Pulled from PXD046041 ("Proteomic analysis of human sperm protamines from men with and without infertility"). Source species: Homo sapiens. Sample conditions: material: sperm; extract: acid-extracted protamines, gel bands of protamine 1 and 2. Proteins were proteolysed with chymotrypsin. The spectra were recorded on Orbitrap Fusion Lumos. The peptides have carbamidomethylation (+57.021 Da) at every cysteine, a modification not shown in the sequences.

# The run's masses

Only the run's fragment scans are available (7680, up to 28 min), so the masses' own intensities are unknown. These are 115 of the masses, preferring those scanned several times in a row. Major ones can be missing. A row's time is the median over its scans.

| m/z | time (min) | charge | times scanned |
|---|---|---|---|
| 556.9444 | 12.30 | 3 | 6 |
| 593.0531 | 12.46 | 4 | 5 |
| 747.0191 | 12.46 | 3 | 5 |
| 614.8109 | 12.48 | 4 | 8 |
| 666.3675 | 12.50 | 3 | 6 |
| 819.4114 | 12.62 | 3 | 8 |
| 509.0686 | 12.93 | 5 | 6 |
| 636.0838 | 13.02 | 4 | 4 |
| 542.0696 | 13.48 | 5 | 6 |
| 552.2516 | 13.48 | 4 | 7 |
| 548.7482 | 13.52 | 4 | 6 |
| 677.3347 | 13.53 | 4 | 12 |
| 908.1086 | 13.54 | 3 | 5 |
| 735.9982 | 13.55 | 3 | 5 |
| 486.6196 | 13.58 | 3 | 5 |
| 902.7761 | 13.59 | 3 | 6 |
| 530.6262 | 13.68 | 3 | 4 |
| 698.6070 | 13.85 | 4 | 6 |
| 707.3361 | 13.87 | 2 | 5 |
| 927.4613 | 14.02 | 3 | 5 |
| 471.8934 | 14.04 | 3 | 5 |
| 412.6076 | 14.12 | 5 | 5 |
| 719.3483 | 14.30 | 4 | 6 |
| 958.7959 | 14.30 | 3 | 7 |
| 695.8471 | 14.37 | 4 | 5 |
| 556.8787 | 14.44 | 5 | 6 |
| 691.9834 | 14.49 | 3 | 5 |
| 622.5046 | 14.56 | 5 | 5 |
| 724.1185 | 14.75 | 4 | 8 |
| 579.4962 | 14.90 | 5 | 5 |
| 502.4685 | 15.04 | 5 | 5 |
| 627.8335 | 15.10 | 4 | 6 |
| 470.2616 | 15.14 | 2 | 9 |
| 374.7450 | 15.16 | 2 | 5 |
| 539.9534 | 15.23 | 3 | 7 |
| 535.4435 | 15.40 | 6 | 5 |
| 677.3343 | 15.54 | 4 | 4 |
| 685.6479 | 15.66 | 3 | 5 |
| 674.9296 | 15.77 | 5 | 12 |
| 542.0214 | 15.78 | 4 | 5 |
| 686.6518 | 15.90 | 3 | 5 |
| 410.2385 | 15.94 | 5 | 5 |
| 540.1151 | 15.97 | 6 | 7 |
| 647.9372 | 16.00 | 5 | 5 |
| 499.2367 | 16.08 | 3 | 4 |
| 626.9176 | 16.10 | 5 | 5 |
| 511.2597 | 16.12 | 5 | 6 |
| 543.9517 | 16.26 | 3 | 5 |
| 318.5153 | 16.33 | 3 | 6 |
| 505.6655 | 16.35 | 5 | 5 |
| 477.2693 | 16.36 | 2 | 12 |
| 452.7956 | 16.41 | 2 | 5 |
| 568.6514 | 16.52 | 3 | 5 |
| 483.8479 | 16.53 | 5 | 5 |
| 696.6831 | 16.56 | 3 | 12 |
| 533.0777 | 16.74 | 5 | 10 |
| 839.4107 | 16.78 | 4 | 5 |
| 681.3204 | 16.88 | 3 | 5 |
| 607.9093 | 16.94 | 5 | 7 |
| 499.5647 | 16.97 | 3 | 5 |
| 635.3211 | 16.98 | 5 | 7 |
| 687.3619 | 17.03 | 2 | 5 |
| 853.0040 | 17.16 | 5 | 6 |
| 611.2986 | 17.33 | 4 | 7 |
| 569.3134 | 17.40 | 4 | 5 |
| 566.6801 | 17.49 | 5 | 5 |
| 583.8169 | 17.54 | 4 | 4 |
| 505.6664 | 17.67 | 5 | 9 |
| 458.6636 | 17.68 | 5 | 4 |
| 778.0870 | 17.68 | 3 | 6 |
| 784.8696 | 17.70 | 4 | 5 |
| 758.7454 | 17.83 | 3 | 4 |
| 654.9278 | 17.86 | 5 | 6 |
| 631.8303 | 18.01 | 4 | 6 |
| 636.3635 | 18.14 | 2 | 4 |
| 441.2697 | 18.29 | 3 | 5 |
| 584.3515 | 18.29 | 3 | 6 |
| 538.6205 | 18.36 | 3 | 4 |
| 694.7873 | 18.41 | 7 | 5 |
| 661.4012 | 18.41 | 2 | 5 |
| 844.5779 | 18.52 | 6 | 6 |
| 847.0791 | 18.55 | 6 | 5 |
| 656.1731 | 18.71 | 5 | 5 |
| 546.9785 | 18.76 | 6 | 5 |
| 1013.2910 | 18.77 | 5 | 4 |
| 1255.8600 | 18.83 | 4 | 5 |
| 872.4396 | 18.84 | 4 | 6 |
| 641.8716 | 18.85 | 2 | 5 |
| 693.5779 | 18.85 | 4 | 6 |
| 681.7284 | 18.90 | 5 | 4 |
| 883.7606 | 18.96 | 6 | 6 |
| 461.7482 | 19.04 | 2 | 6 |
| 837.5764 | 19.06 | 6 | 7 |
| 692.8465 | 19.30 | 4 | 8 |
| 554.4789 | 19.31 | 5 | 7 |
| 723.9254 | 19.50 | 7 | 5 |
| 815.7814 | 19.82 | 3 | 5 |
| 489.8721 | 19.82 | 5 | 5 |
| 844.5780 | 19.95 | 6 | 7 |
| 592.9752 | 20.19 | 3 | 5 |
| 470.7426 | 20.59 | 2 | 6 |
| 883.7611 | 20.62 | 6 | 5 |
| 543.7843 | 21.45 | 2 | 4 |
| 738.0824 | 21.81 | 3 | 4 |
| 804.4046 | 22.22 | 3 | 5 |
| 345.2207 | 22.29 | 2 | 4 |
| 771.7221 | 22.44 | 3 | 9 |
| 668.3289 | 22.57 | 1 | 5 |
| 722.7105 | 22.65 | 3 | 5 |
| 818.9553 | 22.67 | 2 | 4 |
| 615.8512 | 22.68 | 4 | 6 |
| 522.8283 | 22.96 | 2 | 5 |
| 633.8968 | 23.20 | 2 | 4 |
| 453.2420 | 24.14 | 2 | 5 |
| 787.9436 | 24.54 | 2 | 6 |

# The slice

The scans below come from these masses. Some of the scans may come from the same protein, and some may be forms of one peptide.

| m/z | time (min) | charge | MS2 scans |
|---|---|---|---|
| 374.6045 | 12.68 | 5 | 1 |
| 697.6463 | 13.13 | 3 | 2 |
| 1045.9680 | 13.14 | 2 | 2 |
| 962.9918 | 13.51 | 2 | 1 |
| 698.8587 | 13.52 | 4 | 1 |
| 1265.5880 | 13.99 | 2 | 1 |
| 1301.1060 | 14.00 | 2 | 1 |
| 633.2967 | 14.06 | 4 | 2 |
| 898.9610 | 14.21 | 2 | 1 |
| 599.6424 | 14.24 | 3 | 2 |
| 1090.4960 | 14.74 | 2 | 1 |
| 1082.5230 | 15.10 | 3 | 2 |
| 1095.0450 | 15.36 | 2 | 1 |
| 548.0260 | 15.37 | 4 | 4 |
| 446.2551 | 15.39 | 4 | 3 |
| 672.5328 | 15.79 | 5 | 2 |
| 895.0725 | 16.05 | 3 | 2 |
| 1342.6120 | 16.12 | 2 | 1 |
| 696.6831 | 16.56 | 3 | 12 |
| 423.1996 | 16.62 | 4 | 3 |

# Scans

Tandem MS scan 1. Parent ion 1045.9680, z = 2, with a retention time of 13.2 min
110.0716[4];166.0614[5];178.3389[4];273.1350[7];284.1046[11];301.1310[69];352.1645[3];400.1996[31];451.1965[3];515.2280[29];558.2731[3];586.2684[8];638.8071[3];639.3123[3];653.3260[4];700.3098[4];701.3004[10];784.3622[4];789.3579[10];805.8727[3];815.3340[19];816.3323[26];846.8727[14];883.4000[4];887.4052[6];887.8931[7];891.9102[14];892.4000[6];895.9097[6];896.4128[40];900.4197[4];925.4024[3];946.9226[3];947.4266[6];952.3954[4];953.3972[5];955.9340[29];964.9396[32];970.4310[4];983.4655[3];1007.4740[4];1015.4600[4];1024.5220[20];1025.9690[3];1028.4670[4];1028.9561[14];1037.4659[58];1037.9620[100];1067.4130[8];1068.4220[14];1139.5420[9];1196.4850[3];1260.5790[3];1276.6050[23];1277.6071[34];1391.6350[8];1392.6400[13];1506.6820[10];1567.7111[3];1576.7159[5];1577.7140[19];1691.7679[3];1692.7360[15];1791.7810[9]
Peptide candidates:
1. YHVDANDHDQSRKSQQY [very high]
Protein: Semenogelin-1 (SEMG1, P04279)
Ions assigned: 1037.9620 precursor-NH3++ 13C; 301.1310 b2; 1037.4659 precursor-NH3++; 1277.6071 y10 13C; 400.1996 b3; 955.9340 y16-NH3++; 515.2280 b4; 1276.6050 y10; 1024.5220 y8; 815.3340 b7; 1392.6400 y11 13C; 1139.5420 y9; 586.2684 b5; 1067.4130 b9; 1391.6350 y11; 273.1350 a2; 947.4266 b16-NH3++ 13C; 895.9097 y15++; 1576.7159 y13; 110.0716 Imm-H; 653.3260 y5; 700.3098 b6; 952.3954 b8; 639.3123 y10++ 13C; 352.1645 int(HVD); 558.2731 a5; 946.9226 b16-NH3++; 638.8071 y10++

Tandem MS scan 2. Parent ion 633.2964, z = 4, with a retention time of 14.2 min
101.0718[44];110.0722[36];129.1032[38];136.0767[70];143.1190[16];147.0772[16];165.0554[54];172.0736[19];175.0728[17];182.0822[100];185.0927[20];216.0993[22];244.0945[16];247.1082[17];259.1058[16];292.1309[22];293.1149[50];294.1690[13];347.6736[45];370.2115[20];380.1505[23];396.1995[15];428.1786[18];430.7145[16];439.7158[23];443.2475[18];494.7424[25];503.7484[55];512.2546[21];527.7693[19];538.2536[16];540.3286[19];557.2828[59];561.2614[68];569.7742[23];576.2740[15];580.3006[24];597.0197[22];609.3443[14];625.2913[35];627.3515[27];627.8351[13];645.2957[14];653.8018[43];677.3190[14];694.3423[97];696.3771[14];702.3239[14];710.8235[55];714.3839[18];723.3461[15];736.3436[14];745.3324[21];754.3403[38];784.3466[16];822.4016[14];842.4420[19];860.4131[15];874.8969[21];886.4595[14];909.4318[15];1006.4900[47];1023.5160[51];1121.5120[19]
Peptide candidates:
1. HRGTQNPSQDQGNSPSGKGISSQY [very high]
Protein: Semenogelin-1 (SEMG1, P04279)
Ions assigned: 182.0822 y1; 694.3423 b6; 136.0767 Imm-Y; 561.2614 b10++; 710.8235 b13++; 503.7484 b9++; 1023.5160 y10; 293.1149 y2-NH3; 1006.4900 b9; 347.6736 b6++; 101.0718 Imm-Q; 653.8018 b12++; 754.3403 b14++; 110.0722 Imm-H; 625.2913 b11++; 494.7424 b9-H2O++; 580.3006 b5; 380.1505 y3-NH3; 439.7158 b8++; 216.0993 int(SQ); 292.1309 y2-H2O; 874.8969 b17++; 512.2546 y10++; 745.3324 b14-H2O++; 370.2115 int(PSGK); 185.0927 int(PS); 1121.5120 b10; 172.0736 int(GN); 428.1786 int(PSQD); 175.0728 int(SS); 244.0945 int(QD); 147.0772 int(SS-CO); 430.7145 b8-H2O++; 259.1058 int(GNS); 396.1995 b7++; 909.4318 y9-NH3; 860.4131 b8-H2O; 822.4016 y8-NH3; 677.3190 b6-NH3; 645.2957 b19+++; 294.1690 b2

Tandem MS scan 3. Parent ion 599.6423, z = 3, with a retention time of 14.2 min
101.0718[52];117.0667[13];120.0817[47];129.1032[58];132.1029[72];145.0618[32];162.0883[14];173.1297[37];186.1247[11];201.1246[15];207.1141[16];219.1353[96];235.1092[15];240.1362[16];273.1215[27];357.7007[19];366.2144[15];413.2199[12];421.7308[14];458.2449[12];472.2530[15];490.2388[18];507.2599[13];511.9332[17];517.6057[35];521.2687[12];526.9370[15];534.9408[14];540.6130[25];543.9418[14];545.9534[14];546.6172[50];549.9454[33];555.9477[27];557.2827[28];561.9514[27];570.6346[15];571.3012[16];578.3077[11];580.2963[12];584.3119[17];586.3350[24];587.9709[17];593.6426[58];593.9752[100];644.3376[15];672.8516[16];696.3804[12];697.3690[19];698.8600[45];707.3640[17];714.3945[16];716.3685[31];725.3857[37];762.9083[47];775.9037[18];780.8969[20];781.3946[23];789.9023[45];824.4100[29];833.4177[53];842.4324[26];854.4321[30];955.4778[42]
Peptide candidates:
1. SGQKGKQQTESKGSFSI [very high]
Protein: Semenogelin-1 (SEMG1, P04279)
Ions assigned: 593.9752 precursor-NH3+++; 219.1353 y2; 132.1029 y1; 593.6426 precursor-H2O+++; 833.4177 b16++; 101.0718 Imm-Q; 120.0817 Imm-F; 762.9083 y14++; 789.9023 b15++; 698.8600 y13++; 955.4778 y9; 725.3857 y7; 145.0618 b2; 716.3685 b14++; 854.4321 y8; 824.4100 b16-H2O++; 273.1215 b3; 586.3350 b6; 781.3946 b15-NH3++; 780.8969 b15-H2O++; 357.7007 b7++; 697.3690 b7-NH3; 672.8516 b13++; 714.3945 b7; 207.1141 int(SF-CO); 644.3376 b12++; 201.1246 y2-H2O; 472.2530 b9++; 235.1092 int(SF); 570.6346 y16+++; 421.7308 b8++; 117.0667 a2; 413.2199 b8-NH3++; 696.3804 b7-H2O; 580.2963 b11++; 186.1247 int(KG)

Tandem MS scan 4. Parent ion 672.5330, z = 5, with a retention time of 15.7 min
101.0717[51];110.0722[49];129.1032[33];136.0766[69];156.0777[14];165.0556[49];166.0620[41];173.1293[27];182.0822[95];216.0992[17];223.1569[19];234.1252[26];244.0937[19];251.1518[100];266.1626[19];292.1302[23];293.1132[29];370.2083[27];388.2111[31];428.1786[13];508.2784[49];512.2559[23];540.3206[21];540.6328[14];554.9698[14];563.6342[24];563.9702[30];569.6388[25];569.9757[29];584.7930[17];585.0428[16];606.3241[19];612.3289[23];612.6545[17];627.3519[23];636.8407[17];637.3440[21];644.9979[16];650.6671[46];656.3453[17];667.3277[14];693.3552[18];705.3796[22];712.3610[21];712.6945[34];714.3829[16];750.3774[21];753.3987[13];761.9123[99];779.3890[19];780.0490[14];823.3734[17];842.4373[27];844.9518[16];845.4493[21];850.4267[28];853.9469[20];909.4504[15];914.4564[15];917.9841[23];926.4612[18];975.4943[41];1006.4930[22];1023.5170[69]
Compared with scan 2, the neutral mass is about 828.47 Da heavier. Shared peaks include scan 2's y1, y10 and y10++. Moved by the same mass, divided by the ion's charge: scan 2's b6++ to 761.9123 (b14++ here), b8++ to 853.9469 (b16++ here), b9++ to 917.9841 (b17++ here), b10++ to 975.4943 (b18++ here).
Peptide candidates:
1. IHHKGGKAHRGTQNPSQDQGNSPSGKGISSQY [high]
Protein: Semenogelin-1 (SEMG1, P04279)
Ions assigned: 251.1518 b2; 761.9123 b14++; 182.0822 y1; 136.0766 Imm-Y; 1023.5170 y10; 101.0717 Imm-Q; 508.2784 b14+++; 110.0722 Imm-H; 650.6671 b18+++; 975.4943 b18++; 712.6945 b20+++ 13C; 388.2111 b3; 569.9757 b16+++ 13C; 293.1132 y2-NH3; 370.2083 int(PSGK); 569.6388 b16+++; 612.3289 b17+++; 292.1302 y2-H2O; 917.9841 b17++; 512.2559 y10++; 1006.4930 y10-NH3; 845.4493 b16-NH3++; 540.3206 int(PSGKGI); 712.3610 b20+++; 750.3774 b21+++; 853.9469 b16++; 266.1626 int(HK); 779.3890 b22+++; 244.0937 int(QD); 223.1569 a2; 693.3552 b19+++; 926.4612 y9; 612.6545 b17+++ 13C; 216.0992 int(SQ); 844.9518 b16-H2O++; 540.6328 b15+++; 753.3987 b14-NH3++; 428.1786 int(PSQD)

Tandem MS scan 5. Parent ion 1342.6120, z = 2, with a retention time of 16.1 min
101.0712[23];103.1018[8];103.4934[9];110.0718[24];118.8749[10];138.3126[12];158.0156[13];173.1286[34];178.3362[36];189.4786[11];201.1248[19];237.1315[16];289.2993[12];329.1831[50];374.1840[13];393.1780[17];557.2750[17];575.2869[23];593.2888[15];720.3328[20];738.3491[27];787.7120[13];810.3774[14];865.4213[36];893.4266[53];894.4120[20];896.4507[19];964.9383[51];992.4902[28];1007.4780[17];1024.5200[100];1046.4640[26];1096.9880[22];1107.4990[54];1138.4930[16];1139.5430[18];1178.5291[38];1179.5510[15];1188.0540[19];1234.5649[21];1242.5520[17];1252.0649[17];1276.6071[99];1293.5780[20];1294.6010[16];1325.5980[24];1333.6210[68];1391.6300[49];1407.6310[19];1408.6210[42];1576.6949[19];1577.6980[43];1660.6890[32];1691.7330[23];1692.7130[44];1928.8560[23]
Compared with scan 1, this peptide measures about 593.29 Da heavier. Shared peaks include that scan's y8, y9, y10 and y11. Shifted by that mass: that scan's b6 to 1293.5780 (b11 here), b7 to 1408.6210 (b12 here), b9 to 1660.6890 (b14 here).
Peptide candidates:
1. SIQYTYHVDAN[Deamidated]DHDQSRKSQQY [high]
Protein: Semenogelin-1 (SEMG1, P04279)
Ions assigned: 1024.5200 y8; 1276.6071 y10; 1333.6210 precursor-H2O++; 1107.4990 b9; 893.4266 b7; 964.9383 y16++; 329.1831 b3; 1391.6300 y11; 1692.7130 y14; 1577.6980 y13; 1408.6210 b12; 1178.5291 b10; 865.4213 a7; 173.1286 a2; 1660.6890 b14; 992.4902 b8; 738.3491 b6-H2O; 1046.4640 y17++; 110.0718 Imm-H; 575.2869 b5-H2O; 1928.8560 y16; 101.0712 Imm-Q; 1096.9880 y18++; 1293.5780 b11; 896.4507 y7; 201.1248 b2; 1188.0540 b20++; 1139.5430 y9; 1252.0649 b21++; 1242.5520 y20++; 1007.4780 y8-NH3; 393.1780 int(QYT); 237.1315 int(HV); 1294.6010 b11 13C; 593.2888 b5; 1179.5510 b20-NH3++

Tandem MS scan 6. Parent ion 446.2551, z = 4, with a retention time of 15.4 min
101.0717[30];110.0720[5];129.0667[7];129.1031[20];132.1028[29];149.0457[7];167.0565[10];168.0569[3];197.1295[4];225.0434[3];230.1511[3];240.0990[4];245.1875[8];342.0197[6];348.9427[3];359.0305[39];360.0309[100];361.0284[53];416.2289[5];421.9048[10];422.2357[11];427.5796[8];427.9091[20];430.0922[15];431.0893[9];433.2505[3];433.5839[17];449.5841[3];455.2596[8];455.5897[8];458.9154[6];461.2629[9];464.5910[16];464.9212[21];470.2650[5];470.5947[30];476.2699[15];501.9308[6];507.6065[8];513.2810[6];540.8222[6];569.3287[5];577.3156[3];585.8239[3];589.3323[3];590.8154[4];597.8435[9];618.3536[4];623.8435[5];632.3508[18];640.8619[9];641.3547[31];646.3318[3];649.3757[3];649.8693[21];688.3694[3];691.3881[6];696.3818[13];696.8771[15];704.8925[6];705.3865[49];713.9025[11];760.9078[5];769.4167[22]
Peptide candidates:
1. KTTKSQRHLGGSQQLL [very high]
Protein: Semenogelin-1 (SEMG1, P04279)
Ions assigned: 705.3865 b13++; 641.3547 b12++; 470.5947 b13+++; 101.0717 Imm-Q; 132.1028 y1; 769.4167 b14++; 427.9091 b12+++; 632.3508 b12-H2O++; 696.8771 b13-NH3++; 696.3818 b13-H2O++; 597.8435 b11++; 245.1875 y2; 540.8222 b9++; 513.2810 b14+++; 110.0720 Imm-H; 760.9078 b14-NH3++; 569.3287 b10++; 589.3323 b11-NH3++; 230.1511 b2

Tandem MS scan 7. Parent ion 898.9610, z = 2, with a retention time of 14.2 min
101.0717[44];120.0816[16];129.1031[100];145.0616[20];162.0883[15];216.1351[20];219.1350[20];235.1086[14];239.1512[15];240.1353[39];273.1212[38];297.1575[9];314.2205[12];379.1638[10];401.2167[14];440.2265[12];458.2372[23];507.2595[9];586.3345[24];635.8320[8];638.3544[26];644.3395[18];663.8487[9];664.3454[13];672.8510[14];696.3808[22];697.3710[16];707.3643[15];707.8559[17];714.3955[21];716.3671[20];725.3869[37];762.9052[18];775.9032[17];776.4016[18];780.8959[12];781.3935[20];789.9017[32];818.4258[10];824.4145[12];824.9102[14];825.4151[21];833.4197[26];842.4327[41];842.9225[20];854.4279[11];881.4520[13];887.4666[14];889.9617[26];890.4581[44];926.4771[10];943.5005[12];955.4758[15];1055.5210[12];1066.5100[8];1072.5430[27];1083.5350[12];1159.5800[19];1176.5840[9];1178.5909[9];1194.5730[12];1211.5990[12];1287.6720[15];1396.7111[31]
Same neutral mass as scan 3, at another charge and at about the same time. Recurring here: scan 3's b14++, b15++, b16++, y2, y7, y8, y9 and y14++.
Peptide candidates:
1. SGQKGKQQTESKGSFSI [very high]
Protein: Semenogelin-1 (SEMG1, P04279)
Ions assigned: 890.4581 precursor-NH3++; 101.0717 Imm-Q; 273.1212 b3; 725.3869 y7; 789.9017 b15++; 1396.7111 y13; 1072.5430 b10; 833.4197 b16++; 889.9617 precursor-H2O++; 638.3544 y6; 586.3345 b6; 458.2372 b5; 696.3808 b7-H2O; 714.3955 b7; 825.4151 b16-NH3++ 13C; 781.3935 b15-NH3++; 716.3671 b14++; 219.1350 y2; 216.1351 int(SK); 145.0616 b2; 1159.5800 b11; 762.9052 y14++; 644.3395 b12++; 707.8559 b14-NH3++; 697.3710 b7-NH3; 120.0816 Imm-F; 1287.6720 b12; 955.4758 y9; 824.9102 b16-NH3++; 401.2167 b4; 672.8510 b13++; 235.1086 int(SF); 664.3454 b13-H2O++ 13C; 780.8959 b15-H2O++; 314.2205 int(KGK); 1211.5990 y11; 943.5005 b9; 1194.5730 y11-NH3; 1055.5210 b10-NH3; 1083.5350 y10; 440.2265 b5-H2O; 854.4279 y8; 379.1638 int(GSFS); 818.4258 y15-NH3++; 926.4771 b9-NH3; 663.8487 b13-H2O++; 1066.5100 y10-NH3; 635.8320 b12-NH3++

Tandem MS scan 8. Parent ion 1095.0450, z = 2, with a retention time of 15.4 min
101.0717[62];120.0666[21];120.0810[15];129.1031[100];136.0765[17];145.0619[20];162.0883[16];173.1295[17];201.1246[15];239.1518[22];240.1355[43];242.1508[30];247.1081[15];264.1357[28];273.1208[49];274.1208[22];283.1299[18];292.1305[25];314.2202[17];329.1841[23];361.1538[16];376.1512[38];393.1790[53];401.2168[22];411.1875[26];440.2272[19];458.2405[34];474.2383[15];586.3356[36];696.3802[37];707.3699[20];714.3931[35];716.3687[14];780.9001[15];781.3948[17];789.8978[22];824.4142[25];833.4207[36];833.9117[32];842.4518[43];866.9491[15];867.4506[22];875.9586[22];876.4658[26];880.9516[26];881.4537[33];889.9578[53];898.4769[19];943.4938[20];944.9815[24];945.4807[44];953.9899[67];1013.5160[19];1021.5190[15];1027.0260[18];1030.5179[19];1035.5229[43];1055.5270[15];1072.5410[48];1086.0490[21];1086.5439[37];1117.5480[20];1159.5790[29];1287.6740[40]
Compared with scan 7, the neutral mass is about 392.17 Da heavier. Shared peaks include that scan's b7, b9, b10, b11, b12, b14++, b15++ and b16++. Moved by the same mass: scan 7's y6 to 1030.5179 (y9 here), y7 to 1117.5480 (y10 here).
Peptide candidates:
1. SGQKGKQQTESKGSFSIQYT [very high]
Protein: Semenogelin-1 (SEMG1, P04279)
Ions assigned: 953.9899 b18++; 101.0717 Imm-Q; 889.9578 b17++; 393.1790 y3-H2O; 273.1208 b3; 1072.5410 b10; 945.4807 b18-NH3++; 842.4518 b8; 1035.5229 b19++; 1287.6740 b12; 696.3802 b7-H2O; 1086.5439 precursor-NH3++; 833.4207 b16++; 586.3356 b6; 714.3931 b7; 458.2405 b5; 881.4537 b17-NH3++; 833.9117 b16++ 13C; 242.1508 int(IQ); 1159.5790 b11; 264.1357 int(QY-CO); 411.1875 y3; 880.9516 b17-H2O++; 292.1305 int(QY); 944.9815 b18-H2O++; 329.1841 int(SIQ); 789.8978 b15++; 401.2168 b4; 274.1208 b3 13C; 1086.0490 precursor-H2O++; 120.0666 y1; 145.0619 b2; 1117.5480 y10; 707.3699 b14-H2O++; 943.4938 b9; 1013.5160 y9-NH3; 1030.5179 y9; 440.2272 b5-H2O; 283.1299 y2; 781.3948 b15-NH3++; 314.2202 int(KGK); 173.1295 int(SI-CO); 136.0765 Imm-Y; 1055.5270 b10-NH3; 201.1246 int(SI); 780.9001 b15-H2O++; 120.0810 Imm-F; 716.3687 b14++

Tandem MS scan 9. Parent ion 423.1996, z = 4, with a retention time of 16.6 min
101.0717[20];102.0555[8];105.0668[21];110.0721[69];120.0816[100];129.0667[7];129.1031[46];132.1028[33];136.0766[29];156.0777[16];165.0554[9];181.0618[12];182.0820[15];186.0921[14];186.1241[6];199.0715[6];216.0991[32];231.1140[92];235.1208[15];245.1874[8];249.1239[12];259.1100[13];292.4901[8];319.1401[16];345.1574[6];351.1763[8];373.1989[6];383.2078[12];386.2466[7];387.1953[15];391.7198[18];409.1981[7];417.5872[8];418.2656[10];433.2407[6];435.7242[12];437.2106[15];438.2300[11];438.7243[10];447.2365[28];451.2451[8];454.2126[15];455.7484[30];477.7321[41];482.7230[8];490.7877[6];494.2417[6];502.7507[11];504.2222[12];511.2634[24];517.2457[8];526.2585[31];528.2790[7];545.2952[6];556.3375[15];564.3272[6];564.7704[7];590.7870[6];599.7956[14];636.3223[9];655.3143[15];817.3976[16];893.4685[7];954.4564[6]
Peptide candidates:
1. EFSQFPHGQKGQHY [very high]
Protein: Semenogelin-1 (SEMG1, P04279)
Ions assigned: 120.0816 Imm-F; 110.0721 Imm-H; 477.7321 y8++; 526.2585 y9++; 136.0766 Imm-Y; 101.0717 Imm-Q; 817.3976 y7; 319.1401 y2; 655.3143 y11-NH3++; 182.0820 y1; 599.7956 y10++; 259.1100 b2-H2O; 249.1239 a2; 504.2222 y4; 451.2451 int(HGQK); 351.1763 y9+++; 102.0555 a1; 409.1981 y7++; 954.4564 y8

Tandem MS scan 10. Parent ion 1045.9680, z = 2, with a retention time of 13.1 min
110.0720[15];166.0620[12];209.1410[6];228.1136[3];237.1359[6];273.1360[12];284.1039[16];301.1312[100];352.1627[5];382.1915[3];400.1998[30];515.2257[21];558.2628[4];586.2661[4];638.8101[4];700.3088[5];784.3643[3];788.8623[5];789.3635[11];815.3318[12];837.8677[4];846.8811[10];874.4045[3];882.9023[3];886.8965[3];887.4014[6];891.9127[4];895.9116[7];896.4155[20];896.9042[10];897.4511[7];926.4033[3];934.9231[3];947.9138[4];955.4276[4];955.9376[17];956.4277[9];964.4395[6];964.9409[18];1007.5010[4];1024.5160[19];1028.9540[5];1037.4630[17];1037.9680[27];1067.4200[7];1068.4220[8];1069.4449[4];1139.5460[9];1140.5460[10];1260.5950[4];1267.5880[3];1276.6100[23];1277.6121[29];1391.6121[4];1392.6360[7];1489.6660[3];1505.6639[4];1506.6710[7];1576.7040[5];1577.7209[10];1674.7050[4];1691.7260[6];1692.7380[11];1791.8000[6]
The same precursor as scan 1 and at about the same time. Recurring here: that scan's b9, y8, y9, y10, y10++, y11, y13 and y15++.
Peptide candidates:
1. YHVDANDHDQSRKSQQY [very high]
Protein: Semenogelin-1 (SEMG1, P04279)
Ions assigned: 301.1312 b2; 400.1998 b3; 1277.6121 y10 13C; 1037.9680 precursor-NH3++ 13C; 1276.6100 y10; 515.2257 b4; 1024.5160 y8; 1037.4630 precursor-NH3++; 955.9376 y16-NH3++; 110.0720 Imm-H; 815.3318 b7; 273.1360 a2; 1692.7380 y14 13C; 1140.5460 y9 13C; 1139.5460 y9; 956.4277 y16-NH3++ 13C; 1068.4220 b9 13C; 1392.6360 y11 13C; 895.9116 y15++; 1067.4200 b9; 887.4014 y15-NH3++; 964.4395 y16++; 209.1410 int(HV-CO); 237.1359 int(HV); 1691.7260 y14; 352.1627 int(HVD); 1576.7040 y13; 700.3088 b6; 788.8623 y13++; 1391.6121 y11; 586.2661 b5; 837.8677 y14-NH3++; 955.4276 b16++; 1007.5010 y8-NH3; 638.8101 y10++; 558.2628 a5; 1505.6639 y12; 1674.7050 y14-NH3; 882.9023 b15-NH3++; 886.8965 y15-H2O++; 382.1915 b3-H2O

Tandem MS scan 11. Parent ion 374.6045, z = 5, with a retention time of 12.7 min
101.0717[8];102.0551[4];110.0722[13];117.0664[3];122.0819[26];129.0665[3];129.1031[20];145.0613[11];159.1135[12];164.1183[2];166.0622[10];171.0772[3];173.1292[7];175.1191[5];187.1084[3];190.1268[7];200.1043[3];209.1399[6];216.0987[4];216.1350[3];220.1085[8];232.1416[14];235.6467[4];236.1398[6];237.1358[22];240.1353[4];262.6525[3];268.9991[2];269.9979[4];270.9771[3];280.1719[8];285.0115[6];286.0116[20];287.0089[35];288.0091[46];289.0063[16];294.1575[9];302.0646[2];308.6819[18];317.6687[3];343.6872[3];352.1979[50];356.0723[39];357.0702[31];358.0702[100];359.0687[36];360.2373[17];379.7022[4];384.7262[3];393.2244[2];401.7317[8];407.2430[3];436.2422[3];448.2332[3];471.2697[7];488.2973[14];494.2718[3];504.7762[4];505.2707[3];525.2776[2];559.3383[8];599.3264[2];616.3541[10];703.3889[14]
Peptide candidates:
1. VHGLSKEQTSVSGAQKGR [very high]
Protein: Semenogelin-1 (SEMG1, P04279)
Ions assigned: 352.1979 y7++; 237.1358 b2; 308.6819 y6++; 360.2373 y3; 703.3889 y7; 232.1416 y2; 488.2973 y4; 110.0722 Imm-H; 616.3541 y6; 294.1575 b3; 401.7317 y8++; 559.3383 y5; 101.0717 Imm-Q; 280.1719 y5++; 471.2697 y4-NH3; 209.1399 a2; 236.1398 y4-NH3++; 175.1191 y1; 216.0987 int(SGA); 102.0551 Imm-E; 494.2718 b5; 407.2430 b4; 436.2422 y9-H2O++; 343.6872 y7-NH3++; 599.3264 y6-NH3; 525.2776 b10-H2O++

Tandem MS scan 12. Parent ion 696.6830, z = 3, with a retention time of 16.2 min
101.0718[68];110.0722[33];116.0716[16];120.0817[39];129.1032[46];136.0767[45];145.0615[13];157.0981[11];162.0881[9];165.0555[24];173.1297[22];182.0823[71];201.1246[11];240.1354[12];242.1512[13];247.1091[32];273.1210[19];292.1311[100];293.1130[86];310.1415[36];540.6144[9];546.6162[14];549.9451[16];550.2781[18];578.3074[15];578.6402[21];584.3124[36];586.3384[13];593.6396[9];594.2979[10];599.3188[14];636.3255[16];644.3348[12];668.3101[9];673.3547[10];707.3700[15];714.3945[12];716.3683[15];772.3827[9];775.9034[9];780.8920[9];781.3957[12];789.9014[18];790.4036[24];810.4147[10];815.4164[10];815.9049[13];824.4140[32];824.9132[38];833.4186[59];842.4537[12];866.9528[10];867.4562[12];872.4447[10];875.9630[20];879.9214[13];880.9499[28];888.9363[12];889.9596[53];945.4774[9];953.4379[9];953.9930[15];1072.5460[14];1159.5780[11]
Relative to scan 8, the neutral mass is about 101.05 Da lighter. Shared peaks include scan 8's b8, b10, b11, b14++, b15++, b16++, b17++ and b18++. Moved by the same mass: that scan's y2 to 182.0823 (y1 here), y3 to 310.1415 (y2 here).
Peptide candidates:
1. SGQKGKQQTESKGSFSIQY [very high]
Protein: Semenogelin-1 (SEMG1, P04279)
Ions assigned: 292.1311 y2-H2O; 293.1130 y2-NH3; 182.0823 y1; 101.0718 Imm-Q; 833.4186 b16++; 889.9596 b17++; 136.0767 Imm-Y; 120.0817 Imm-F; 824.9132 b16-NH3++; 310.1415 y2; 880.9499 b17-H2O++; 790.4036 b15++ 13C; 173.1297 int(SI-CO); 273.1210 b3; 789.9014 b15++; 953.9930 b18++; 716.3683 b14++; 1072.5460 b10; 145.0615 b2; 586.3384 b6; 242.1512 int(IQ); 815.9049 y14++; 781.3957 b15-NH3++; 842.4537 b8; 644.3348 b12++; 714.3945 b7; 201.1246 int(SI); 1159.5780 b11; 780.8920 b15-H2O++; 945.4774 b18-NH3++

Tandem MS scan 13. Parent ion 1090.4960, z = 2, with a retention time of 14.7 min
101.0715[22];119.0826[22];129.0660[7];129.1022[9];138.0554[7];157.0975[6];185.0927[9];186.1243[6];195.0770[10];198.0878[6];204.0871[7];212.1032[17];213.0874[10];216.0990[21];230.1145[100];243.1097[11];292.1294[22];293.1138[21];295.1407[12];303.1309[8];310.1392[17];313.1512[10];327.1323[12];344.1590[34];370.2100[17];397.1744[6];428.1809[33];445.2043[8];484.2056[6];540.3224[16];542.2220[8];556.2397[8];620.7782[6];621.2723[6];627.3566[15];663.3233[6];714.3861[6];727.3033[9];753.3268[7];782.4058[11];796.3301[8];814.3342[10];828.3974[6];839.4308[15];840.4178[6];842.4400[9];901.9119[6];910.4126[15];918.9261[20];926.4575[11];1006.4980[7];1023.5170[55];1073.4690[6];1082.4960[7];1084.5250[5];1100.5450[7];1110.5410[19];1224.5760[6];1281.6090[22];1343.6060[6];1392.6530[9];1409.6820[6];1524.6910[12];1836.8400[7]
Compared with scan 2, the neutral mass is about 350.18 Da lighter. The peaks in common include that scan's y10. Moved by the same mass: scan 2's b5 to 230.1145 (b2 here), b6 to 344.1590 (b3 here).
Peptide candidates:
1. TQNPSQDQGNSPSGKGISSQY [very high]
Protein: Semenogelin-1 (SEMG1, P04279)
Ions assigned: 230.1145 b2; 1023.5170 y10; 344.1590 b3; 428.1809 int(PSQD); 1281.6090 y13; 101.0715 Imm-Q; 292.1294 y2-H2O; 293.1138 y2-NH3; 216.0990 int(SQ); 918.9261 y18++; 1110.5410 y11; 370.2100 int(PSGK); 310.1392 y2; 212.1032 b2-H2O; 540.3224 int(PSGKGI); 910.4126 y18-NH3++; 839.4308 y8; 327.1323 b3-NH3; 295.1407 int(PSQ-H2O); 1524.6910 y15; 243.1097 int(QN); 926.4575 y9; 782.4058 y7; 313.1512 int(PSQ); 213.0874 b2-NH3; 185.0927 int(PS); 1392.6530 y14-NH3; 556.2397 int(PSQDQ); 303.1309 int(SSQ); 1006.4980 y10-NH3; 753.3268 b7-H2O; 1836.8400 y18; 484.2056 y4; 1224.5760 y12; 1409.6820 y14; 186.1243 int(GK); 198.0878 int(SQ-H2O); 157.0975 int(PS-CO); 397.1744 y3

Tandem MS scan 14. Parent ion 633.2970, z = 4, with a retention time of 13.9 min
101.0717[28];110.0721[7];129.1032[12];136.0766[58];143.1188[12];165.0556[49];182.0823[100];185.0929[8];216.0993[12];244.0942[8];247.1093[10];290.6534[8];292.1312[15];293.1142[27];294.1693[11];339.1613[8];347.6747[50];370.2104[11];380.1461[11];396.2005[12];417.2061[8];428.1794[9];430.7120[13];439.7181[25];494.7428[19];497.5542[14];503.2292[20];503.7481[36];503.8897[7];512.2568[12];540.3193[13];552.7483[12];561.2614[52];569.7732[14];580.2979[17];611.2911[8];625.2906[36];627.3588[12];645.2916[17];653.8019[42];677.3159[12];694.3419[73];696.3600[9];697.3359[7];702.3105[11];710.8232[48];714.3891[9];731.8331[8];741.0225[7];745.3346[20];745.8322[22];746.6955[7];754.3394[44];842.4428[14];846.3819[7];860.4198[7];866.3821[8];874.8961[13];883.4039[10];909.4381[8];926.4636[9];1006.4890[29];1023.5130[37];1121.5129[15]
Same precursor as scan 2 and at about the same time. The peaks in common include scan 2's b11++, b12++, b13++, b14++, b17++, y1, y10 and y10++.
Peptide candidates:
1. HRGTQNPSQDQGNSPSGKGISSQY [very high]
Protein: Semenogelin-1 (SEMG1, P04279)
Ions assigned: 182.0823 y1; 694.3419 b6; 136.0766 Imm-Y; 561.2614 b10++; 347.6747 b6++; 710.8232 b13++; 754.3394 b14++; 653.8019 b12++; 1023.5130 y10; 503.7481 b9++; 625.2906 b11++; 1006.4890 b9; 101.0717 Imm-Q; 293.1142 y2-NH3; 439.7181 b8++; 745.8322 b14-NH3++; 745.3346 b14-H2O++; 503.2292 b14+++; 494.7428 b9-H2O++; 580.2979 b5; 292.1312 y2-H2O; 1121.5129 b10; 540.3193 int(PSGKGI); 430.7120 b8-H2O++; 874.8961 b17++; 216.0993 int(SQ); 677.3159 b6-NH3; 512.2568 y10++; 552.7483 b10-NH3++; 396.2005 b7++; 294.1693 b2; 702.3105 b13-NH3++; 380.1461 y3-NH3; 370.2104 int(PSGK); 926.4636 y9; 428.1794 int(PSQD); 339.1613 b6-NH3++; 866.3821 b17-NH3++; 909.4381 y9-NH3; 244.0942 int(QD); 290.6534 b5++; 185.0929 int(PS); 860.4198 b8-H2O; 741.0225 b22+++; 110.0721 Imm-H; 846.3819 b16++

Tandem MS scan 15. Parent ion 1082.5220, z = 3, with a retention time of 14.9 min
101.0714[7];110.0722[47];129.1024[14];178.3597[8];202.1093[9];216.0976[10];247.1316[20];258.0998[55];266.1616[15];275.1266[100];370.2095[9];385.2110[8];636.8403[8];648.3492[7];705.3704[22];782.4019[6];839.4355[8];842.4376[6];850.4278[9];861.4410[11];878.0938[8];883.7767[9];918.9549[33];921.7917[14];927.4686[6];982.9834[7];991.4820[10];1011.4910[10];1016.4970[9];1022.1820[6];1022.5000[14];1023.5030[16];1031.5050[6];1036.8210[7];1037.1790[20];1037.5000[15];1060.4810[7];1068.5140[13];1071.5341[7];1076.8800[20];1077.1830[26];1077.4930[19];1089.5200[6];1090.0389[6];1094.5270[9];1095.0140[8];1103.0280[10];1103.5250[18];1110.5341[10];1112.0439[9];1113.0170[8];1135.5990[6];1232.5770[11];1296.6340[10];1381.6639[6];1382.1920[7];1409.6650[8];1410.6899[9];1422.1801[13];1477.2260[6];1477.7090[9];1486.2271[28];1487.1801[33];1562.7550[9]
Compared with scan 4, this peptide measures about 113.08 Da lighter. Recurring here: scan 4's y10. Shifted by that mass, divided by the ion's charge: that scan's b3 to 275.1266 (b2 here), b14++ to 705.3704 (b13++ here), b17++ to 861.4410 (b16++ here), b18++ to 918.9549 (b17++ here).
Peptide candidates:
1. HHKGGKAHRGTQNPSQDQGNSPSGKGISSQY [high]
Protein: Semenogelin-1 (SEMG1, P04279)
Ions assigned: 275.1266 b2; 110.0722 Imm-H; 918.9549 b17++; 1486.2271 y29++; 705.3704 b13++; 247.1316 a2; 1103.5250 b21-NH3++; 1023.5030 y10; 266.1616 int(HK); 1422.1801 y28++; 1068.5140 b20++; 1232.5770 b24++; 861.4410 b16++; 1103.0280 b21-H2O++; 216.0976 int(SQ); 1296.6340 b25++; 1110.5341 y11; 1011.4910 b19++; 1477.7090 y29-NH3++; 1410.6899 y14 13C; 1112.0439 b21++; 370.2095 int(PSGK); 202.1093 b3++; 385.2110 b3-H2O; 1409.6650 y14; 839.4355 y8; 982.9834 b18++; 101.0714 Imm-Q; 648.3492 b12++; 782.4019 y7; 1381.6639 b27++; 1477.2260 y29-H2O++

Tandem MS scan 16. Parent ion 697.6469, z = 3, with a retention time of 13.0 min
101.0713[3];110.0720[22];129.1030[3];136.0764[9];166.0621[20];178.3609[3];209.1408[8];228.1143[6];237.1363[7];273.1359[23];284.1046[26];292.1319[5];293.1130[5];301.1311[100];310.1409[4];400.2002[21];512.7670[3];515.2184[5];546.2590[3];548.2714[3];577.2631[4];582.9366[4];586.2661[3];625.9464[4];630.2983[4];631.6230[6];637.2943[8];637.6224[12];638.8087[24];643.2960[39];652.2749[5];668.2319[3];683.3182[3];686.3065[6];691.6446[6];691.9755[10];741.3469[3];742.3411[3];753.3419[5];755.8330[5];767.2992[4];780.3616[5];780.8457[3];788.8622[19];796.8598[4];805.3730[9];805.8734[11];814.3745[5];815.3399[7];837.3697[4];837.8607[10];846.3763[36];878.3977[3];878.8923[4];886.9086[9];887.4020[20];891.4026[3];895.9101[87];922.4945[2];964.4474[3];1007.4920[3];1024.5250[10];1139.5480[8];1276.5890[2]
Same neutral mass as scan 1, in a different charge state and at about the same time. Recurring here: that scan's b2, b3, b5, b7, y8, y9, y10++ and y15++.
Peptide candidates:
1. YHVDANDHDQSRKSQQY [very high]
Protein: Semenogelin-1 (SEMG1, P04279)
Ions assigned: 301.1311 b2; 895.9101 y15++; 643.2960 y16+++; 846.3763 y14++; 638.8087 y10++; 273.1359 a2; 110.0720 Imm-H; 400.2002 b3; 887.4020 y15-NH3++; 788.8622 y13++; 691.9755 precursor-NH3+++; 1024.5250 y8; 837.8607 y14-NH3++; 886.9086 y15-H2O++; 136.0764 Imm-Y; 209.1408 int(HV-CO); 1139.5480 y9; 237.1363 int(HV); 815.3399 b7; 691.6446 precursor-H2O+++; 292.1319 y2-H2O; 753.3419 y12++; 293.1130 y2-NH3; 310.1409 y2; 630.2983 y10-NH3++; 837.3697 y14-H2O++; 1007.4920 y8-NH3; 964.4474 y16++; 512.7670 y8++; 101.0713 Imm-Q; 586.2661 b5; 891.4026 b15++

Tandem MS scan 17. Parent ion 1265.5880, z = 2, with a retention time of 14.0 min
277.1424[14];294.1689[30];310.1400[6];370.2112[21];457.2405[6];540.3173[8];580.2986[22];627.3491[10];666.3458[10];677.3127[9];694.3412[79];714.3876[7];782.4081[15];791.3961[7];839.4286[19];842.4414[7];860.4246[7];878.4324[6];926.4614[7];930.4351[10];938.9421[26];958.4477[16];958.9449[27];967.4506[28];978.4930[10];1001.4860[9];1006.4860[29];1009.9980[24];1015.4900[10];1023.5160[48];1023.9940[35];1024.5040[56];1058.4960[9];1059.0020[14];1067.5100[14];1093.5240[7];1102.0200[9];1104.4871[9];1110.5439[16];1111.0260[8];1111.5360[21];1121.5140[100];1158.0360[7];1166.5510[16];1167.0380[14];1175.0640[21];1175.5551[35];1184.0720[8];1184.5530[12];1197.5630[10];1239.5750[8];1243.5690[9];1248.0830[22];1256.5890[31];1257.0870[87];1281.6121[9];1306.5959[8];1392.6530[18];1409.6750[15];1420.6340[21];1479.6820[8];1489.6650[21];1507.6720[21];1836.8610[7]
Same neutral mass as scan 14, in a different charge state and at about the same time. Recurring here: that scan's b2, b5, b6, b9, b10, y9 and y10.
Peptide candidates:
1. HRGTQNPSQDQGNSPSGKGISSQY [very high]
Protein: Semenogelin-1 (SEMG1, P04279)
Ions assigned: 1121.5140 b10; 1257.0870 precursor-NH3++; 694.3412 b6; 1024.5040 b20++ 13C; 1023.5160 y10; 1175.5551 b23++ 13C; 1023.9940 b20++; 1256.5890 precursor-H2O++; 294.1689 b2; 1006.4860 b9; 967.4506 b19++; 958.9449 b19-NH3++; 938.9421 b18++; 580.2986 b5; 1489.6650 b14-H2O; 1507.6720 b14; 1175.0640 b23++; 370.2112 int(PSGK); 1111.5360 b22++ 13C; 1420.6340 b13; 839.4286 y8; 1392.6530 y14-NH3; 1166.5510 b23-NH3++; 1110.5439 y11; 958.4477 b19-H2O++; 1409.6750 y14; 782.4081 y7; 277.1424 b2-NH3; 1067.5100 b21++; 1167.0380 b23-NH3++ 13C; 1059.0020 b21-NH3++; 666.3458 a6; 930.4351 b18-NH3++; 1015.4900 b20-NH3++; 978.4930 a9; 677.3127 b6-NH3; 1104.4871 b10-NH3; 1281.6121 y13; 1102.0200 b22-H2O++; 1058.4960 b21-H2O++; 540.3173 int(PSGKGI); 1111.0260 b22++; 1479.6820 a14; 1306.5959 b12; 926.4614 y9; 860.4246 b8-H2O; 1093.5240 y11-NH3; 1836.8610 y18; 791.3961 b7; 310.1400 y2; 878.4324 b8

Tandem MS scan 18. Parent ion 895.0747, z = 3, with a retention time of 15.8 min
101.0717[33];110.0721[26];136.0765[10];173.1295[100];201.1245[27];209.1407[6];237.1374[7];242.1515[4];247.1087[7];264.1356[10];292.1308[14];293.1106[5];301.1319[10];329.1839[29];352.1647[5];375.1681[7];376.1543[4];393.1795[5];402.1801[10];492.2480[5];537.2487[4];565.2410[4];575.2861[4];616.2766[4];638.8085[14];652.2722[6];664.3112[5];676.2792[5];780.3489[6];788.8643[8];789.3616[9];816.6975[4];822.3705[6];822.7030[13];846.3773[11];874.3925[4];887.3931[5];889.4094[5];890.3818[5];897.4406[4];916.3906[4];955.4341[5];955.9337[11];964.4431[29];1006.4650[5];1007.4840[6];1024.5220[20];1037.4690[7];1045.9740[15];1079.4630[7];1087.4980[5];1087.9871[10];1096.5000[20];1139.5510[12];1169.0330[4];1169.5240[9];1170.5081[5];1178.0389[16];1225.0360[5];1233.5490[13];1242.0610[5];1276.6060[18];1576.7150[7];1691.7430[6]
Relative to scan 5, this peptide measures about 1.01 Da lighter. The peaks in common include scan 5's b2, b3, y8, y9 and y10. Moved by the same mass, divided by the ion's charge: scan 5's y13 to 1576.7150, y16++ to 964.4431, y17++ to 1045.9740, y18++ to 1096.5000, y20++ to 1242.0610.
Peptide candidates:
1. SIQYTYHVDANDHDQSRKSQQY [high]
Protein: Semenogelin-1 (SEMG1, P04279)
Ions assigned: 173.1295 a2; 101.0717 Imm-Q; 329.1839 b3; 964.4431 y16++; 201.1245 b2; 110.0721 Imm-H; 1024.5220 y8; 1096.5000 y18++; 1276.6060 y10; 1178.0389 y19++; 1045.9740 y17++; 292.1308 y2-H2O; 638.8085 y10++; 1233.5490 y20-NH3++; 1139.5510 y9; 846.3773 y14++; 955.9337 y16-NH3++; 1087.9871 y18-NH3++; 301.1319 int(YH); 402.1801 int(TYH); 136.0765 Imm-Y; 1169.5240 y19-NH3++; 789.3616 y13++ 13C; 788.8643 y13++; 1576.7150 y13; 237.1374 int(HV); 375.1681 int(QYT-H2O); 1037.4690 y17-NH3++; 1691.7430 y14; 780.3489 y13-NH3++; 209.1407 int(HV-CO); 1087.4980 y18-H2O++; 955.4341 y16-H2O++; 887.3931 y15-NH3++; 1242.0610 y20++; 393.1795 int(QYT); 352.1647 int(HVD); 492.2480 b4; 889.4094 precursor-NH3+++; 242.1515 int(IQ); 565.2410 int(YTYH); 1169.0330 y19-H2O++; 575.2861 b5-H2O

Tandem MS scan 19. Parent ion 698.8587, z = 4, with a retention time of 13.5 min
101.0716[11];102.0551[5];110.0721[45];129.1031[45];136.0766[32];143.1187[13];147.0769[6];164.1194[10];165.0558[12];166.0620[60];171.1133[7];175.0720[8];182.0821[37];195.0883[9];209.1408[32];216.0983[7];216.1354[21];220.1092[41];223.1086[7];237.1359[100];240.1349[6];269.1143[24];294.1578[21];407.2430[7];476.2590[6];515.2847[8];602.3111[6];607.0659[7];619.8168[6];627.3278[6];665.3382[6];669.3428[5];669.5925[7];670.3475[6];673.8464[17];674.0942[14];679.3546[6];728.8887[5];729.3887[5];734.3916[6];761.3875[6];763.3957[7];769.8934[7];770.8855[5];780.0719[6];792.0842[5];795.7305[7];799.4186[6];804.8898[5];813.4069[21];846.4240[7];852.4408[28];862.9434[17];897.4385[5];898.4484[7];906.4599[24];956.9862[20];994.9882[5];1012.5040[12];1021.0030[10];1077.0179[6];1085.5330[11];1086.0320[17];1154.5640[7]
Peptide candidates:
1. VHGLSKEQTSVSGAQKGRKQGGSQSSY as its M+1 isotope [very high]
Protein: Semenogelin-1 (SEMG1, P04279)
Ions assigned: 237.1359 b2; 110.0721 Imm-H; 182.0821 y1; 209.1408 a2; 136.0766 Imm-Y; 852.4408 y25+++; 906.4599 y18++; 269.1143 y2; 813.4069 y16++; 216.1354 int(SK); 294.1578 b3; 956.9862 y19++; 673.8464 y26++++; 1086.0320 y21++ 13C; 862.9434 y17++; 674.0942 y26++++ 13C; 143.1187 int(GL-CO); 1012.5040 y20-NH3++; 101.0716 Imm-Q; 1085.5330 y21++; 1021.0030 y20++; 195.0883 int(HG); 175.0720 int(SS); 407.2430 b4; 216.0983 int(SQ); 171.1133 int(GL); 1154.5640 y11; 795.7305 y23+++; 769.8934 y15++; 476.2590 b5-H2O; 627.3278 b12++; 147.0769 int(SS-CO); 734.3916 b7-NH3; 1077.0179 y21-NH3++; 804.8898 y16-NH3++; 102.0551 Imm-E

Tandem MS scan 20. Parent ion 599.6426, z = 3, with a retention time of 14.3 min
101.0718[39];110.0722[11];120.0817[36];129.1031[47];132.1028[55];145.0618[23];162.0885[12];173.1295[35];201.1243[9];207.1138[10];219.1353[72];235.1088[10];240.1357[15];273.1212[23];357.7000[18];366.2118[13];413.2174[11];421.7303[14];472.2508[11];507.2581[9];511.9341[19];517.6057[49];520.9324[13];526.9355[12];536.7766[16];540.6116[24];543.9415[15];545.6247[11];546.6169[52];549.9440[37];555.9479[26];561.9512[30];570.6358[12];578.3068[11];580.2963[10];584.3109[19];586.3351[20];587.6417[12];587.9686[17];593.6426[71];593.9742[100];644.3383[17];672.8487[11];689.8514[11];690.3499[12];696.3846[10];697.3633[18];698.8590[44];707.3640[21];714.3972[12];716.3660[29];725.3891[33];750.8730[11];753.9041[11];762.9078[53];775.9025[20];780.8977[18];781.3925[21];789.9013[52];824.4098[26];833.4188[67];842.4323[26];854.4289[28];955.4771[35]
Same precursor as scan 3 and at about the same time. The peaks in common include scan 3's y1, y2, y7, y8, y9, y13++, y14++ and y16+++.
Peptide candidates:
1. SGQKGKQQTESKGSFSI [very high]
Protein: Semenogelin-1 (SEMG1, P04279)
Ions assigned: 593.9742 precursor-NH3+++; 219.1353 y2; 593.6426 precursor-H2O+++; 833.4188 b16++; 132.1028 y1; 762.9078 y14++; 789.9013 b15++; 698.8590 y13++; 101.0718 Imm-Q; 120.0817 Imm-F; 955.4771 y9; 725.3891 y7; 716.3660 b14++; 854.4289 y8; 273.1212 b3; 145.0618 b2; 781.3925 b15-NH3++; 586.3351 b6; 357.7000 b7++; 697.3633 b7-NH3; 780.8977 b15-H2O++; 644.3383 b12++; 536.7766 b10++; 421.7303 b8++; 570.6358 y16+++; 714.3972 b7; 690.3499 y13-NH3++; 689.8514 y13-H2O++; 413.2174 b8-NH3++; 472.2508 b9++; 672.8487 b13++; 753.9041 y14-H2O++; 235.1088 int(SF); 207.1138 int(SF-CO); 580.2963 b11++; 696.3846 b7-H2O; 201.1243 y2-H2O

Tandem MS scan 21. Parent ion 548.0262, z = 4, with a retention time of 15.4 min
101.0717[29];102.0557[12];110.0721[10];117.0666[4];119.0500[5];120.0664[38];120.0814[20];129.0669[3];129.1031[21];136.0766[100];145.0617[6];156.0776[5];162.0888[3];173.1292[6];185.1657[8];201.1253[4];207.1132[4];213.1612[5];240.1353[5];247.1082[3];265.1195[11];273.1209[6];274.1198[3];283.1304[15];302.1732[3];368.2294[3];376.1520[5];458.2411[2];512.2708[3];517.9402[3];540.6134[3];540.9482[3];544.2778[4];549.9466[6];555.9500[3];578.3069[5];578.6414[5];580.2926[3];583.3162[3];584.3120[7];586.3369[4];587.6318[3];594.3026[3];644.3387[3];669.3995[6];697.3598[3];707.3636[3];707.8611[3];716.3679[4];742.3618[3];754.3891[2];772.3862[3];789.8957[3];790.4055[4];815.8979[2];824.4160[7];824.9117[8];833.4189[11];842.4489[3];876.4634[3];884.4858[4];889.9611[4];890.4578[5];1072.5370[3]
Same neutral mass as scan 8, in a different charge state and at about the same time. Shared peaks include that scan's b8, b10, b14++, b15++, b16++, b17++, y1 and y2.
Peptide candidates:
1. SGQKGKQQTESKGSFSIQYT [very high]
Protein: Semenogelin-1 (SEMG1, P04279)
Ions assigned: 136.0766 Imm-Y; 120.0664 y1; 101.0717 Imm-Q; 120.0814 Imm-F; 283.1304 y2; 102.0557 y1-H2O; 265.1195 y2-H2O; 833.4189 b16++; 824.9117 b16-NH3++; 145.0617 b2; 173.1292 int(SI-CO); 273.1209 b3; 890.4578 b17++ 13C; 586.3369 b6; 716.3679 b14++; 790.4055 b15++ 13C; 117.0666 a2; 889.9611 b17++; 201.1253 int(SI); 644.3387 b12++; 1072.5370 b10; 842.4489 b8; 707.8611 b14-NH3++; 707.3636 b14-H2O++; 789.8957 b15++; 580.2926 b11++; 555.9500 b16+++; 458.2411 b5

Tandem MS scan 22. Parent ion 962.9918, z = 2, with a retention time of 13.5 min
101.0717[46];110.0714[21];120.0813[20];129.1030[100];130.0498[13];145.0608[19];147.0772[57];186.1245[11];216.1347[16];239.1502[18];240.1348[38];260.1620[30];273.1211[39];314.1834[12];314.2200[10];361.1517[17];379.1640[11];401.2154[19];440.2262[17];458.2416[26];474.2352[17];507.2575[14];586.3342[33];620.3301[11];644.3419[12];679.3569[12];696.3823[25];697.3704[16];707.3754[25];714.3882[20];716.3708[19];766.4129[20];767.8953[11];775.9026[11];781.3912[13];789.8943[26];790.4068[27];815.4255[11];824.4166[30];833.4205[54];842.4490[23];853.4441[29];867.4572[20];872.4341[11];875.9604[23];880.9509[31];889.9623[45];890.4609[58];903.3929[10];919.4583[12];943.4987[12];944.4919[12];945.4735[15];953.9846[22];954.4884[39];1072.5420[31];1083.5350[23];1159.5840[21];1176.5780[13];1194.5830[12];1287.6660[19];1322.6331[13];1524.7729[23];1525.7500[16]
Compared with scan 7, this peptide measures about 128.06 Da heavier. Shared peaks include that scan's b9, b10, b11, b12, b12++, b14++, b15++ and b16++. Moved by the same mass: scan 7's y6 to 766.4129 (y7 here), y7 to 853.4441 (y8 here), y9 to 1083.5350 (y10 here), y13 to 1524.7729 (y14 here).
Peptide candidates:
1. SGQKGKQQTESKGSFSIQ [very high]
Protein: Semenogelin-1 (SEMG1, P04279)
Ions assigned: 890.4609 b17++ 13C; 147.0772 y1; 833.4205 b16++; 101.0717 Imm-Q; 889.9623 b17++; 954.4884 precursor-NH3++; 273.1211 b3; 586.3342 b6; 1072.5420 b10; 880.9509 b17-H2O++; 260.1620 y2; 853.4441 y8; 790.4068 b15++ 13C; 458.2416 b5; 789.8943 b15++; 696.3823 b7-H2O; 707.3754 b14-H2O++; 842.4490 b8; 1083.5350 y10; 1524.7729 y14; 953.9846 precursor-H2O++; 1159.5840 b11; 714.3882 b7; 766.4129 y7; 120.0813 Imm-F; 716.3708 b14++; 401.2154 b4; 1287.6660 b12; 145.0608 b2; 440.2262 b5-H2O; 697.3704 b7-NH3; 216.1347 int(SK); 781.3912 b15-NH3++; 1322.6331 y12-NH3; 130.0498 y1-NH3; 1194.5830 y11-NH3; 919.4583 y17++; 314.1834 int(GQK); 944.4919 b9 13C; 644.3419 b12++; 943.4987 b9; 379.1640 int(GSFS); 186.1245 int(KG); 314.2200 int(KGK)

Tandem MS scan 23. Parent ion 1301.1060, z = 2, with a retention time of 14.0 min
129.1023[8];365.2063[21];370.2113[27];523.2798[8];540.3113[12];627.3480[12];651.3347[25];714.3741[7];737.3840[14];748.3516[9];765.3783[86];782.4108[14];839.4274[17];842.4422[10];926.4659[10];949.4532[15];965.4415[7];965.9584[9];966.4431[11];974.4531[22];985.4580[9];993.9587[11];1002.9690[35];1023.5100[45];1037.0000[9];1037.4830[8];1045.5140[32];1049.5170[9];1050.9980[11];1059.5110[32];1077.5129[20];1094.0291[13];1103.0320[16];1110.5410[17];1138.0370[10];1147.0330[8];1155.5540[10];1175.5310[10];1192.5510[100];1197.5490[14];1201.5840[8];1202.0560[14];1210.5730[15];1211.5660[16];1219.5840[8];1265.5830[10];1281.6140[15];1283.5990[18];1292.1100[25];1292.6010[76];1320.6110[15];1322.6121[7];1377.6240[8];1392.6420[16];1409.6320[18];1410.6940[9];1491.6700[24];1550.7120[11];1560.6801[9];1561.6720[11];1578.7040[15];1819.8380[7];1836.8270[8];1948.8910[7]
Compared with scan 17, this peptide measures about 71.04 Da heavier. Shared peaks include that scan's y7, y8, y9, y10, y11, y13 and y18. Moved by the same mass: scan 17's b2 to 365.2063 (b3 here), b5 to 651.3347 (b6 here), b6 to 765.3783 (b7 here), b8 to 949.4532 (b9 here), b9 to 1077.5129 (b10 here).
Peptide candidates:
1. AHRGTQNPSQDQGNSPSGKGISSQY [very high]
Protein: Semenogelin-1 (SEMG1, P04279)
Ions assigned: 1192.5510 b11; 765.3783 b7; 1292.6010 precursor-NH3++; 1023.5100 y10; 1002.9690 b20++; 1059.5110 b21++; 370.2113 int(PSGK); 651.3347 b6; 1292.1100 precursor-H2O++; 1491.6700 b14; 974.4531 b19++; 365.2063 b3; 1077.5129 b10; 839.4274 y8; 1110.5410 y11; 1103.0320 b22++; 1392.6420 y14-NH3; 1578.7040 b15; 1320.6110 b12; 949.4532 b9; 1210.5730 b24++; 1281.6140 y13; 782.4108 y7; 737.3840 a7; 1202.0560 b24-NH3++; 1094.0291 b22-H2O++; 540.3113 int(PSGKGI); 1550.7120 a15; 1561.6720 b15-NH3; 993.9587 b20-H2O++; 1050.9980 b21-NH3++; 1175.5310 b11-NH3; 1138.0370 b23-NH3++; 1265.5830 y24++; 926.4659 y9; 1049.5170 a10; 748.3516 b7-NH3; 1560.6801 b15-H2O; 965.9584 b19-NH3++; 1377.6240 b13; 1201.5840 b24-H2O++; 1836.8270 y18; 523.2798 b5; 1819.8380 b18; 965.4415 b19-H2O++

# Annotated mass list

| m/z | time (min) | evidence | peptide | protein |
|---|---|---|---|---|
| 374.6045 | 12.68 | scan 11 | VHGLSKEQTSVSGAQKGR | SEMG1 |
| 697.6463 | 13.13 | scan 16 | YHVDANDHDQSRKSQQY | SEMG1 |
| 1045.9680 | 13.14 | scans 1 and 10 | YHVDANDHDQSRKSQQY | SEMG1 |
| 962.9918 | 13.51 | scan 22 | SGQKGKQQTESKGSFSIQ | SEMG1 |
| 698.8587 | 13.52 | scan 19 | VHGLSKEQTSVSGAQKGRKQGGSQSSY as its M+1 isotope | SEMG1 |
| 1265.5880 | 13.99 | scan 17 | HRGTQNPSQDQGNSPSGKGISSQY | SEMG1 |
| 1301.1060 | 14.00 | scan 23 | AHRGTQNPSQDQGNSPSGKGISSQY | SEMG1 |
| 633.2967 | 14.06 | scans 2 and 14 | HRGTQNPSQDQGNSPSGKGISSQY | SEMG1 |
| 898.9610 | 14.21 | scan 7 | SGQKGKQQTESKGSFSI | SEMG1 |
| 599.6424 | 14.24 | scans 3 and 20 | SGQKGKQQTESKGSFSI | SEMG1 |
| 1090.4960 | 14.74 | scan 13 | TQNPSQDQGNSPSGKGISSQY | SEMG1 |
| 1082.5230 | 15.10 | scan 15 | HHKGGKAHRGTQNPSQDQGNSPSGKGISSQY | SEMG1 |
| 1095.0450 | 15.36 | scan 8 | SGQKGKQQTESKGSFSIQYT | SEMG1 |
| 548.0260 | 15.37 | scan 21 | SGQKGKQQTESKGSFSIQYT | SEMG1 |
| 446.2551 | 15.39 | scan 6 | KTTKSQRHLGGSQQLL | SEMG1 |
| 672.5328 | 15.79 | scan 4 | IHHKGGKAHRGTQNPSQDQGNSPSGKGISSQY | SEMG1 |
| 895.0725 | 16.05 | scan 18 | SIQYTYHVDANDHDQSRKSQQY | SEMG1 |
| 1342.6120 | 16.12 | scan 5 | SIQYTYHVDAN[Deamidated]DHDQSRKSQQY | SEMG1 |
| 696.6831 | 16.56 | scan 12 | SGQKGKQQTESKGSFSIQY | SEMG1 |
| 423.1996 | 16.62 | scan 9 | EFSQFPHGQKGQHY | SEMG1 |

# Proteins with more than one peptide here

- Scans 1, 2, 3, 4, 5, 6, 7, 8, 9, 10, 11, 12, 13, 14, 15, 16, 17, 18, 19, 20, 21, 22 and 23: 15 peptides of Semenogelin-1 (SEMG1, P04279). These scans cover residues 35-85, 92-107, 128-159 and 168-194 of its 462 residues.